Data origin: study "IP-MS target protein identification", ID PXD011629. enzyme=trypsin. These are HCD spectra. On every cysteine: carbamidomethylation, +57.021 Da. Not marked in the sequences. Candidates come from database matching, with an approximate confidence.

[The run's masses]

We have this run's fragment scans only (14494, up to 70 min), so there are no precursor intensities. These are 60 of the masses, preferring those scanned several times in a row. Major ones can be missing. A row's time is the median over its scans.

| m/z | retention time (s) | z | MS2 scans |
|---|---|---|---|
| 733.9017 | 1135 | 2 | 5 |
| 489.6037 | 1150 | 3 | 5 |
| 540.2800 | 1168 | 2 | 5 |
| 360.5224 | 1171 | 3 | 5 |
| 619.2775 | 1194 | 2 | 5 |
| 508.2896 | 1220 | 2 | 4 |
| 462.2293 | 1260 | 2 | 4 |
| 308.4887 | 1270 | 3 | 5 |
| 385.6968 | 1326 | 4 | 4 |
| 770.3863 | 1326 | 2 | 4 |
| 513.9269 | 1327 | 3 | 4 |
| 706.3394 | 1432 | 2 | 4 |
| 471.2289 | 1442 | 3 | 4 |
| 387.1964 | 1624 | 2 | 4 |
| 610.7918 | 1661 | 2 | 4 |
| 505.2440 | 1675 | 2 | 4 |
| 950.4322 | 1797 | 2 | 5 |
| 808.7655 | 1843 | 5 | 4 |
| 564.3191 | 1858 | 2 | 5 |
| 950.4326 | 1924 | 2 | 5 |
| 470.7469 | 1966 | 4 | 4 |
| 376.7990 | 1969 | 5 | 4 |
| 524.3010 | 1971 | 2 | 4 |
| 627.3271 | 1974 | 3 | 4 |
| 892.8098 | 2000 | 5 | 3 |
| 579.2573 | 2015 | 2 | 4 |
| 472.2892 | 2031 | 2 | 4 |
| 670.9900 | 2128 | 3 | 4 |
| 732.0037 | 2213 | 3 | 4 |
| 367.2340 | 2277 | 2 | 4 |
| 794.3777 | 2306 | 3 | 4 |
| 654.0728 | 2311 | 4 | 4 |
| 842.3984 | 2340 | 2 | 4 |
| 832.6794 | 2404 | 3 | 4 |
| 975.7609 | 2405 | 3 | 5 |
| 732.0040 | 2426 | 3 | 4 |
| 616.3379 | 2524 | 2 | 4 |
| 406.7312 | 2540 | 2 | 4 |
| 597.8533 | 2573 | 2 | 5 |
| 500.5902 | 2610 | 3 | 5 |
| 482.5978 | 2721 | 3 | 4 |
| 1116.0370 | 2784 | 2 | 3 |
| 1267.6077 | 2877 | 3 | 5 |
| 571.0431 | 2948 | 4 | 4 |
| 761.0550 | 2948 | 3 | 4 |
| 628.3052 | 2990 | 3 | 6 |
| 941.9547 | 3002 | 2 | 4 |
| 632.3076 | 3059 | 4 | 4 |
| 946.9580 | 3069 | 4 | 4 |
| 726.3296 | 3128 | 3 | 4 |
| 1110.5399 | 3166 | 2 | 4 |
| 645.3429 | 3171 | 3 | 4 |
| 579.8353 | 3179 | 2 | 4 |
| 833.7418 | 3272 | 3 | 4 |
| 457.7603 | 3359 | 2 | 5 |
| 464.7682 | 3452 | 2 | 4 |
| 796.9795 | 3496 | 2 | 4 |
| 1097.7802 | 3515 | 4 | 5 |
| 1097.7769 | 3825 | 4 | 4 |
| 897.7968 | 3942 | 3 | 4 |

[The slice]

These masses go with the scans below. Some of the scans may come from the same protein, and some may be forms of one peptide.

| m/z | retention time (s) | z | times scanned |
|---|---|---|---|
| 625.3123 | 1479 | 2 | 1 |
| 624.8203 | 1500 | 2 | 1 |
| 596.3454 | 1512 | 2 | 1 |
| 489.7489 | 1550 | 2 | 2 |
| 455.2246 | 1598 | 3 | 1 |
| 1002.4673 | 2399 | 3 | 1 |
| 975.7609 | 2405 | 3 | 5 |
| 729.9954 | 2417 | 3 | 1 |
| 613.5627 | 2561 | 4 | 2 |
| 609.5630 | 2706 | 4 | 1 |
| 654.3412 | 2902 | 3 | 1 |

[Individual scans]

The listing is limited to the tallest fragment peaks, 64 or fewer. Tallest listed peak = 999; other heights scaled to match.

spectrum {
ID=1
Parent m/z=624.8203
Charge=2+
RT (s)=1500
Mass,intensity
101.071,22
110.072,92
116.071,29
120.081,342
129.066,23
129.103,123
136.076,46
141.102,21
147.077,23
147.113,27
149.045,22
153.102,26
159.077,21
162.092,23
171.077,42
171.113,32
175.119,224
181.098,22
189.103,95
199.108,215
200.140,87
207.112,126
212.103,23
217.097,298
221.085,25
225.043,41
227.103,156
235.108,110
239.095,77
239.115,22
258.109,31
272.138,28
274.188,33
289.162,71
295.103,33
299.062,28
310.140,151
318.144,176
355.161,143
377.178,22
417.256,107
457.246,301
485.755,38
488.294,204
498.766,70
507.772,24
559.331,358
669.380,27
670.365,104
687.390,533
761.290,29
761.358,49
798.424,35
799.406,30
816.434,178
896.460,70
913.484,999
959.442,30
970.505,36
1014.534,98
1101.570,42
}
Ion assignments:
101.071 → imm(Q)
120.081 → imm(F)
171.113 → TP-CO internal
175.119 → y1
181.098 → TP-H2O internal
199.108 → TP internal
200.140 → AK internal
207.112 → a2
217.097 → b2-H2O
227.103 → PE internal
235.108 → b2
258.109 → EQ internal
272.138 → y2-NH3
289.162 → y2
318.144 → b3-H2O
355.161 → PEQ internal
417.256 → y3
457.246 → y8²⁺
488.294 → y4
498.766 → y9-H2O²⁺
507.772 → y9²⁺
559.331 → y5
670.365 → y6-NH3
687.390 → y6
798.424 → y7-H2O
799.406 → y7-NH3
816.434 → y7
896.460 → y8-NH3
913.484 → y8
1014.534 → y9
1101.570 → y10
Top hit: FSTPEQAAKNR
P(correct): 0.99
Source protein: Heterogeneous nuclear ribonucleoprotein L (HNRNPL, P14866, Homo sapiens)

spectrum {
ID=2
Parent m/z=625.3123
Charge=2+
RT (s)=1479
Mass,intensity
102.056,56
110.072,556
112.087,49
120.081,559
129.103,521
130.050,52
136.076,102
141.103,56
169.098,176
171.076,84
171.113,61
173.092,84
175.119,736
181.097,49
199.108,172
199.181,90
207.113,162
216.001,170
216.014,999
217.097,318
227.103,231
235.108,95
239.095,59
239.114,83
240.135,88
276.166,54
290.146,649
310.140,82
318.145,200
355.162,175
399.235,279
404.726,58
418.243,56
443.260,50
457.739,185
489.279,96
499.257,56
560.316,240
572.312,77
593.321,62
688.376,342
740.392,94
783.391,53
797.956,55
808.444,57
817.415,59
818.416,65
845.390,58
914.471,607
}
Relative to scan 1, the neutral mass is about 0.98 Da heavier. Recurring here: scan 1's b2 and y1. Moved by the same mass: scan 1's y2 to 290.146, y3 to 418.243, y4 to 489.279, y5 to 560.316, y6 to 688.376.
Ion assignments:
102.056 → imm(E)
112.087 → imm(R-NH3)
120.081 → imm(F)
171.113 → TP-CO internal
175.119 → y1
181.097 → TP-H2O internal
199.108 → TP internal
207.113 → a2
217.097 → b2-H2O
227.103 → PE internal
235.108 → b2
290.146 → y2
318.145 → b3-H2O
355.162 → PEQ internal
399.235 → QAAK internal
418.243 → y3
457.739 → y8²⁺
489.279 → y4
499.257 → y9-H2O²⁺
560.316 → y5
688.376 → y6
817.415 → y7
914.471 → y8
Top hit: FSTPEQAAKN[Deamidated]R
P(correct): 0.99
Source protein: Heterogeneous nuclear ribonucleoprotein L (HNRNPL, P14866, Homo sapiens)

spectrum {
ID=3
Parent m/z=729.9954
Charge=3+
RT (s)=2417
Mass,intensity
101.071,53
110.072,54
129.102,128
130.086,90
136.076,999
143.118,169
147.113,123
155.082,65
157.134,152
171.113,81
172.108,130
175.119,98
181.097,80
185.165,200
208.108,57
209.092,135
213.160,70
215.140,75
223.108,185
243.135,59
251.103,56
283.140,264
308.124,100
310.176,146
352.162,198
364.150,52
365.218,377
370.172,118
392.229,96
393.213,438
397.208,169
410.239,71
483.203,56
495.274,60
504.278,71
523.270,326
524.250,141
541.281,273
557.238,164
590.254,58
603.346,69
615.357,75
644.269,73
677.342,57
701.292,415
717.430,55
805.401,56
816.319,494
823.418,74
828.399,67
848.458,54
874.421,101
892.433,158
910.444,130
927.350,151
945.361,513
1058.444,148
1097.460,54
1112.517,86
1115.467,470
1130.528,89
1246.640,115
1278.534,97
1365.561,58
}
Ion assignments:
101.071 → a1
129.102 → y1-H2O
130.086 → y1-NH3
136.076 → imm(Y)
143.118 → GL-CO internal
147.113 → y1
155.082 → PG internal
171.113 → GL internal
208.108 → b2-H2O
209.092 → b2-NH3
215.140 → LE-CO internal
223.108 → SY-CO internal
243.135 → LE internal
251.103 → SY internal
283.140 → PGQ internal
308.124 → SYG internal
310.176 → y2
370.172 → PGQS internal
392.229 → b4-H2O
393.213 → b4-NH3
397.208 → y3
410.239 → b4
523.270 → b5-H2O
524.250 → b5-NH3
541.281 → b5
557.238 → y4
590.254 → PGQSYG internal
644.269 → y5
677.342 → b7-H2O
701.292 → y6
805.401 → b8-H2O
816.319 → y7
823.418 → b8
892.433 → b9-H2O
910.444 → b9
927.350 → y8-H2O
945.361 → y8
1058.444 → y9
1097.460 → y10-H2O
1112.517 → b11-H2O
1115.467 → y10
1130.528 → b11
1278.534 → y11
1365.561 → y12
Top hit: QPAIMPGQSYGLEDGSCSYK
P(correct): 0.99
Source protein: Heterogeneous nuclear ribonucleoprotein L (HNRNPL, P14866, Homo sapiens)

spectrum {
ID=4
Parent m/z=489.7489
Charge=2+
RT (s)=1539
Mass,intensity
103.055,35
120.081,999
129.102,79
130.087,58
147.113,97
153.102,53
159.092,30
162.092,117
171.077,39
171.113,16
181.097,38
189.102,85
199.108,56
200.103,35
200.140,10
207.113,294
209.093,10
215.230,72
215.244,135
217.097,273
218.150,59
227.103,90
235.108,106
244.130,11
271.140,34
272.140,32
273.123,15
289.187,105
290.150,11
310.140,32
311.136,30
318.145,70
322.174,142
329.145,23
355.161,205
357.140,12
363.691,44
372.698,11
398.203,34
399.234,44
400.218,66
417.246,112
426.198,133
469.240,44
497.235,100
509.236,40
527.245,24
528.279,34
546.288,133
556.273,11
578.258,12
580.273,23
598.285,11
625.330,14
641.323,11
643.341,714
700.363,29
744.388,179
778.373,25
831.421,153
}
Compared with scan 1, the neutral mass is about 270.14 Da lighter. Shared peaks include scan 1's b2. Moved by the same mass: scan 1's y3 to 147.113 (y1 here), y4 to 218.150 (y2 here), y5 to 289.187 (y3 here), y6 to 417.246 (y4 here), y7 to 546.288 (y5 here).
Ion assignments:
120.081 → imm(F)
129.102 → y1-H2O
130.087 → y1-NH3
147.113 → y1
171.113 → TP-CO internal
181.097 → TP-H2O internal
199.108 → TP internal
200.103 → QA internal
200.140 → y2-H2O
207.113 → a2
209.093 → PE-H2O internal
217.097 → b2-H2O
218.150 → y2
227.103 → PE internal
235.108 → b2
271.140 → QAA internal
289.187 → y3
311.136 → EQA-H2O internal
318.145 → b3-H2O
322.174 → y6²⁺
329.145 → EQA internal
355.161 → PEQ internal
363.691 → y7-H2O²⁺
372.698 → y7²⁺
399.234 → y4-H2O
400.218 → y4-NH3
417.246 → y4
426.198 → PEQA internal
497.235 → PEQAA internal
528.279 → y5-H2O
546.288 → y5
625.330 → y6-H2O
643.341 → y6
744.388 → y7
831.421 → y8
Top hit: FSTPEQAAK
P(correct): 0.99
Source protein: Heterogeneous nuclear ribonucleoprotein L (HNRNPL, P14866, Homo sapiens)

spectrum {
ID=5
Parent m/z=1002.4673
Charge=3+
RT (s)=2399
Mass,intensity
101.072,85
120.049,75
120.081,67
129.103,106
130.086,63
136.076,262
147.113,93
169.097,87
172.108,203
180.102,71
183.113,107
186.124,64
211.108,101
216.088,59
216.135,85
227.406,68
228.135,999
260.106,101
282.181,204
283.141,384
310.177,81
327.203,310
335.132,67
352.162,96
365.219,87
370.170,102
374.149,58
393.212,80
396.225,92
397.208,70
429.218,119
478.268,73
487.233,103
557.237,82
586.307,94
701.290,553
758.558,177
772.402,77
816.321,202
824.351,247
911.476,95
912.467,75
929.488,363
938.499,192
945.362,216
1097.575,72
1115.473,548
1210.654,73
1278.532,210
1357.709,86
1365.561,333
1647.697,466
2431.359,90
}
Ion assignments:
101.072 → imm(Q)
129.103 → y1-H2O
130.086 → y1-NH3
136.076 → imm(Y)
147.113 → y1
169.097 → PA internal
211.108 → b2-NH3
216.135 → SK internal
228.135 → b2
260.106 → VC internal
282.181 → PAI internal
283.141 → PGQ internal
310.177 → y2
327.203 → b3
370.170 → PGQS internal
374.149 → NVC internal
397.208 → y3
429.218 → PAIM[Oxidation] internal
487.233 → b4
557.237 → y4
586.307 → b5
701.290 → y6
816.321 → y7
824.351 → y15²⁺
911.476 → b8-H2O
912.467 → b8-NH3
929.488 → b8
945.362 → y8
1097.575 → b10
1115.473 → y10
1210.654 → b11
1278.532 → y11
1357.709 → b12
1365.561 → y12
1647.697 → y15
Top hit: LNVCVSKQPAIM[Oxidation]PGQSYGLEDGSCSYK with an M+1 precursor
P(correct): 0.99
Source protein: Heterogeneous nuclear ribonucleoprotein L (HNRNPL, P14866, Homo sapiens)

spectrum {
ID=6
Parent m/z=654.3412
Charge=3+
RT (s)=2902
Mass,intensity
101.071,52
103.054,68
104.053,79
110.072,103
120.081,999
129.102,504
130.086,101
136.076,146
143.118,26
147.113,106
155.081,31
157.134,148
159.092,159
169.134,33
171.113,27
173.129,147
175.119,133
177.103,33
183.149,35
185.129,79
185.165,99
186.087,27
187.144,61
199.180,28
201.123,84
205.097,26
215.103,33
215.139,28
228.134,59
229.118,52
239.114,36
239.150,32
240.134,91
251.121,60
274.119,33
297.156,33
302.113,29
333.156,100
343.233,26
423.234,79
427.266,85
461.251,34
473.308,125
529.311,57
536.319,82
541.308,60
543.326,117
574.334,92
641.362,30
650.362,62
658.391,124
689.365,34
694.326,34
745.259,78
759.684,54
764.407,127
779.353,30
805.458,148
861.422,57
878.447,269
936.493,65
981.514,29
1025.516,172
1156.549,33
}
Ion assignments:
101.071 → imm(Q)
104.053 → imm(M)
110.072 → imm(H)
120.081 → imm(F)
157.134 → a2
177.103 → FG-CO internal
185.129 → b2
186.087 → GQ internal
187.144 → IT-CO internal
205.097 → FG internal
215.103 → y2-NH3
215.139 → IT internal
228.134 → LN internal
239.114 → TH internal
333.156 → FGQ internal
423.234 → b4
427.266 → GQKL internal
461.251 → FGQK internal
473.308 → y4
536.319 → b5
641.362 → y6-NH3
650.362 → b6
658.391 → y6
764.407 → b7
805.458 → y7
861.422 → b8-NH3
878.447 → b8
936.493 → y8
1025.516 → b9
1156.549 → b10
Top hit: AITHLNNNFMFGQKLNV
P(correct): 0.99
Source protein: Heterogeneous nuclear ribonucleoprotein L (HNRNPL, P14866, Homo sapiens)

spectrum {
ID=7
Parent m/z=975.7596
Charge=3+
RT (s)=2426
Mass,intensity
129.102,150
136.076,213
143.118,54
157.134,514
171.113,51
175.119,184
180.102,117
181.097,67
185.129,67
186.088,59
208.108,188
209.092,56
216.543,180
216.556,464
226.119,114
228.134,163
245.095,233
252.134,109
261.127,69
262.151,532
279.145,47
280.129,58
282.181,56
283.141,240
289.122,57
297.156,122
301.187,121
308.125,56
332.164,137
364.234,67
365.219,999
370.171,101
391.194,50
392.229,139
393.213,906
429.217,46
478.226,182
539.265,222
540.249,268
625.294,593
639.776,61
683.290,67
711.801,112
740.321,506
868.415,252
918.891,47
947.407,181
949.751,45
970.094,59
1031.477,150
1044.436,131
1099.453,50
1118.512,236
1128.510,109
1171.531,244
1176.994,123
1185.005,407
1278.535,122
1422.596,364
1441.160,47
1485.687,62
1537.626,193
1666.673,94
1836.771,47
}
Ion assignments:
136.076 → imm(Y)
143.118 → GL-CO internal
157.134 → AI-CO internal
171.113 → GL internal
175.119 → y1
185.129 → AI internal
186.088 → GQ internal
208.108 → b2-H2O
209.092 → b2-NH3
226.119 → b2
245.095 → M[Oxidation]P internal
261.127 → IM[Oxidation] internal
262.151 → y2
279.145 → b3-H2O
280.129 → b3-NH3
282.181 → PAI internal
283.141 → PGQ internal
297.156 → b3
308.125 → SYG internal
332.164 → AIM[Oxidation] internal
370.171 → PGQS internal
391.194 → y3
392.229 → b4-H2O
393.213 → b4-NH3
429.217 → PAIM[Oxidation] internal
478.226 → y4
539.265 → b5-H2O
540.249 → b5-NH3
625.294 → y5
639.776 → y10²⁺
683.290 → y11²⁺
711.801 → y12²⁺
740.321 → y6
868.415 → y7
918.891 → y16²⁺
970.094 → precursor-NH3³⁺
1031.477 → y8
1099.453 → y19-NH3²⁺
1118.512 → y9
1128.510 → b11-H2O
1185.005 → y21²⁺
1278.535 → y10
1422.596 → y12
1537.626 → y13
1666.673 → y14
1836.771 → y16
Top hit: QPAIM[Oxidation]PGQSYGLEDGSCSYKDFSESR
P(correct): 0.99
Source protein: Heterogeneous nuclear ribonucleoprotein L (HNRNPL, P14866, Homo sapiens)

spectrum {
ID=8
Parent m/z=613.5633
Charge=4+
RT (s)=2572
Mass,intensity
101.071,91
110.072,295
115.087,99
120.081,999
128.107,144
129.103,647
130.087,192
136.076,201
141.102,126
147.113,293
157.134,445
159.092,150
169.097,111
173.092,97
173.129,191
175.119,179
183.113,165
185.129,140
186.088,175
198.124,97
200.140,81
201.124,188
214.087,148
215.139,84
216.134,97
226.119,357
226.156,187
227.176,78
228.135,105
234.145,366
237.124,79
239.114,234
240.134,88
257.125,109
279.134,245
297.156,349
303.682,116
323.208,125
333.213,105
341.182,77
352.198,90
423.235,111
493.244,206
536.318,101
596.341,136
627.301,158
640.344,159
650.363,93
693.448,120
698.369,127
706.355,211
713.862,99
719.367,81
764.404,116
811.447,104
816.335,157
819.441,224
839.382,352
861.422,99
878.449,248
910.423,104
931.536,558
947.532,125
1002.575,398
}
Against scan 6, this peptide measures about 490.22 Da heavier. The peaks in common include that scan's b2, b4, b5, b6, b7 and b8.
Ion assignments:
101.071 → imm(Q)
110.072 → imm(H)
120.081 → imm(F)
129.103 → y1-H2O
130.087 → y1-NH3
147.113 → y1
157.134 → a2
185.129 → b2
216.134 → y2-H2O
234.145 → y2
333.213 → y3
352.198 → ITH internal
423.235 → b4
493.244 → y4
536.318 → b5
640.344 → y11²⁺
650.363 → b6
706.355 → y6
713.862 → y12²⁺
764.404 → b7
819.441 → y7
861.422 → b8-NH3
878.449 → b8
947.532 → y8
Top hit: AITHLNNNFM[Oxidation]FGQKLNVCVSK
P(correct): 0.99
Source protein: Heterogeneous nuclear ribonucleoprotein L (HNRNPL, P14866, Homo sapiens)

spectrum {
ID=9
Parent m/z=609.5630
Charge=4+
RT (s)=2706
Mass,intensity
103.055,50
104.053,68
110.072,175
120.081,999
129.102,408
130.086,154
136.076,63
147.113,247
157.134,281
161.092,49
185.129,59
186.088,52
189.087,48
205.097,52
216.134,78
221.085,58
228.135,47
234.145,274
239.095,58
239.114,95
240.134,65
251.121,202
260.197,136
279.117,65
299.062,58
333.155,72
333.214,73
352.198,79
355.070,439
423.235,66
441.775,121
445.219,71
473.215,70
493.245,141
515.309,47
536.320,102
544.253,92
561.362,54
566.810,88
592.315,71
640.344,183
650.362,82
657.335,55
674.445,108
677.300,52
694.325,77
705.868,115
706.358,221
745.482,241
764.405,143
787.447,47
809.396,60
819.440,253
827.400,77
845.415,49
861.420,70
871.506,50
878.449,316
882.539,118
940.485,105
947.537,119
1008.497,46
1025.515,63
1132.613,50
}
Relative to scan 8, the neutral mass is about 16.00 Da lighter. Recurring here: that scan's y1, y2, y3, y4, y6, y7, y8 and y11²⁺. Moved by the same mass, divided by the ion's charge: that scan's y12²⁺ to 705.868.
Ion assignments:
104.053 → imm(M)
110.072 → imm(H)
120.081 → imm(F)
129.102 → y1-H2O
130.086 → y1-NH3
147.113 → y1
157.134 → a2
185.129 → b2
186.088 → GQ internal
205.097 → FG internal
216.134 → y2-H2O
228.135 → LN internal
234.145 → y2
239.114 → TH internal
251.121 → FM-CO internal
279.117 → FM internal
333.155 → FGQ internal
333.214 → y3
352.198 → ITH internal
423.235 → b4
473.215 → NVCV internal
493.245 → y4
536.320 → b5
566.810 → y10²⁺
592.315 → y5
640.344 → y11²⁺
650.362 → b6
705.868 → y12²⁺
706.358 → y6
764.405 → b7
819.440 → y7
861.420 → b8-NH3
878.449 → b8
947.537 → y8
1008.497 → b9-NH3
1025.515 → b9
1132.613 → y10
Top hit: AITHLNNNFMFGQKLNVCVSK
P(correct): 0.99
Source protein: Heterogeneous nuclear ribonucleoprotein L (HNRNPL, P14866, Homo sapiens)

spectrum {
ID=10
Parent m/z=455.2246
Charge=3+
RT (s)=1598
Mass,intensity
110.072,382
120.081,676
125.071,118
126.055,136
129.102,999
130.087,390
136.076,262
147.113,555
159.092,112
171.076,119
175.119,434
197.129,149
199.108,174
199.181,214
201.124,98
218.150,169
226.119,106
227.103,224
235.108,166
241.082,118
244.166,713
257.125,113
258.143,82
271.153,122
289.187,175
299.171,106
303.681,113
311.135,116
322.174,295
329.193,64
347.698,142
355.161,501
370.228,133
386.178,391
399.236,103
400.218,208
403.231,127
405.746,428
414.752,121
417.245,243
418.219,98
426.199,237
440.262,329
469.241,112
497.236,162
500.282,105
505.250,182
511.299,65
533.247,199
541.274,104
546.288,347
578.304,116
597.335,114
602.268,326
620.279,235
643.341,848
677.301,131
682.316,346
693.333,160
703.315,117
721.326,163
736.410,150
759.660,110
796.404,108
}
Relative to scan 4, the neutral mass is about 385.17 Da heavier. The peaks in common include that scan's y1, y2, y3, y4, y5, y6 and y6²⁺. Moved by the same mass: that scan's b2 to 620.279 (b5 here).
Ion assignments:
120.081 → imm(F)
129.102 → y1-H2O
130.087 → y1-NH3
147.113 → y1
201.124 → y2-NH3
218.150 → y2
289.187 → y3
322.174 → y6²⁺
355.161 → PEQ internal
386.178 → b3
399.236 → y4-H2O
400.218 → y4-NH3
417.245 → y4
418.219 → NRF internal
426.199 → PEQA internal
497.236 → PEQAA internal
505.250 → a4
533.247 → b4
546.288 → y5
602.268 → b5-H2O
620.279 → b5
643.341 → y6
693.333 → a6
703.315 → b6-H2O
721.326 → b6
Top hit: N[Deamidated]NRFSTPEQAAK
P(correct): 0.65
Close rivals: NN[Deamidated]RFSTPEQAAK (0.30)
Source protein: Heterogeneous nuclear ribonucleoprotein L (HNRNPL, P14866, Homo sapiens)

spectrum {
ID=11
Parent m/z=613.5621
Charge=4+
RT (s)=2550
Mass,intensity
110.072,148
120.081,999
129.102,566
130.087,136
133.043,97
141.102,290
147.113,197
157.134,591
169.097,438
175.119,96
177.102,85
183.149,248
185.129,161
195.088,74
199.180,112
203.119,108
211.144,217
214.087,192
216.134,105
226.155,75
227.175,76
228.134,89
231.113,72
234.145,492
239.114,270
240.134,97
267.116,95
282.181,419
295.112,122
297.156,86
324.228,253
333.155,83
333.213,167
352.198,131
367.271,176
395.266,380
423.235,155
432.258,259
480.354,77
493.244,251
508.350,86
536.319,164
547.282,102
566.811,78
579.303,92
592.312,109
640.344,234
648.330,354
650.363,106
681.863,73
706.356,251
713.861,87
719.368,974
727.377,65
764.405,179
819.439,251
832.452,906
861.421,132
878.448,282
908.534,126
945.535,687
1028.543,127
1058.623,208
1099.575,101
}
The same precursor as scan 8 and at about the same time. Shared peaks include scan 8's y1, y2, y3, y4, y6, y7, y11²⁺ and y12²⁺.
Ion assignments:
110.072 → imm(H)
120.081 → imm(F)
129.102 → y1-H2O
130.087 → y1-NH3
133.043 → imm(C(cam))
147.113 → y1
157.134 → a2
185.129 → b2
203.119 → b4-H2O²⁺
216.134 → y2-H2O
234.145 → y2
333.155 → FGQ internal
333.213 → y3
352.198 → ITH internal
423.235 → b4
493.244 → y4
536.319 → b5
566.811 → y10²⁺
592.312 → y5
640.344 → y11²⁺
650.363 → b6
681.863 → y12-CH4SO²⁺
706.356 → y6
713.861 → y12²⁺
764.405 → b7
819.439 → y7
861.421 → b8-NH3
878.448 → b8
Top hit: AITHLNNNFM[Oxidation]FGQKLNVCVSK
P(correct): 0.99
Source protein: Heterogeneous nuclear ribonucleoprotein L (HNRNPL, P14866, Homo sapiens)
Another precursor seems to contribute: APILIATDVASR (2+), giving b2 169.097, y1 175.119, b3 282.181, b4 395.266, y4 432.258, b5 508.350, y5 547.282, y6 648.330, y7 719.368, y8 832.452, y9 945.535, y10 1058.623

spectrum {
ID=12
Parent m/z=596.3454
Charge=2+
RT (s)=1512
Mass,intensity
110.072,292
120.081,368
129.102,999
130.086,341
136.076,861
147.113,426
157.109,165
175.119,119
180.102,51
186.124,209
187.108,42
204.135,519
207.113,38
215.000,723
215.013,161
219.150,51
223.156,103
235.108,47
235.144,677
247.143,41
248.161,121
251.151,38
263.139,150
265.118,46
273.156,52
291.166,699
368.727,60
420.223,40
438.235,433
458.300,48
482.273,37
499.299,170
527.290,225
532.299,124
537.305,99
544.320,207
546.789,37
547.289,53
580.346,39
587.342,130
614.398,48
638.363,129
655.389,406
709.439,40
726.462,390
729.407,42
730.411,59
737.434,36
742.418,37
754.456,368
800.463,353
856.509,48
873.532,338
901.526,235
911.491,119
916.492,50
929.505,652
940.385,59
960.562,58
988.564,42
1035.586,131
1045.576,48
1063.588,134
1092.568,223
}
Ion assignments:
120.081 → imm(F)
129.102 → y1-H2O
130.086 → y1-NH3
147.113 → y1
186.124 → y2-H2O
187.108 → y2-NH3
204.135 → y2
273.156 → y3-H2O
291.166 → y3
368.727 → b7-H2O²⁺
420.223 → y4-H2O
438.235 → y4
499.299 → a5
527.290 → b5
537.305 → y5
587.342 → precursor-H2O²⁺
638.363 → b6-NH3
655.389 → b6
726.462 → a7
737.434 → b7-NH3
754.456 → b7
873.532 → a8
901.526 → b8
960.562 → a9
988.564 → b9
1035.586 → y10
1045.576 → b10
Top hit: RPSSVKVFSGK
P(correct): 0.99
Source protein: Heterogeneous nuclear ribonucleoprotein L (HNRNPL, P14866, Homo sapiens)
Another precursor seems to contribute: VYEGERPLTK (2+), giving y2 248.161, b2 263.139, y4 458.300, y5 614.398, y7 800.463, y8 929.505, y9 1092.568

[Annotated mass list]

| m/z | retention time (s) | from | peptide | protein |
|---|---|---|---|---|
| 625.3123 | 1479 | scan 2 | FSTPEQAAKN[Deamidated]R | HNRNPL |
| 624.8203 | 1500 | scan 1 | FSTPEQAAKNR | HNRNPL |
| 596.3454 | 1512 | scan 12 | RPSSVKVFSGK | HNRNPL |
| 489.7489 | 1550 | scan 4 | FSTPEQAAK | HNRNPL |
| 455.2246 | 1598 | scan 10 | N[Deamidated]NRFSTPEQAAK (site uncertain) | HNRNPL |
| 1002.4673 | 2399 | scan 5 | LNVCVSKQPAIM[Oxidation]PGQSYGLEDGSCSYK with an M+1 precursor | HNRNPL |
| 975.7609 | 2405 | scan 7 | QPAIM[Oxidation]PGQSYGLEDGSCSYKDFSESR | HNRNPL |
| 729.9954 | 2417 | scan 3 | QPAIMPGQSYGLEDGSCSYK | HNRNPL |
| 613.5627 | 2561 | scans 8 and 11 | AITHLNNNFM[Oxidation]FGQKLNVCVSK | HNRNPL |
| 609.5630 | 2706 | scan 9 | AITHLNNNFMFGQKLNVCVSK | HNRNPL |
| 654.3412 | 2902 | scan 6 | AITHLNNNFMFGQKLNV | HNRNPL |

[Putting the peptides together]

- Scans 1, 2, 3, 4, 5, 6, 7, 8, 9, 10, 11 and 12: 9 peptides of Heterogeneous nuclear ribonucleoprotein L (HNRNPL, P14866, Homo sapiens). These scans cover residues 435-495 and 528-538 of its 589 residues.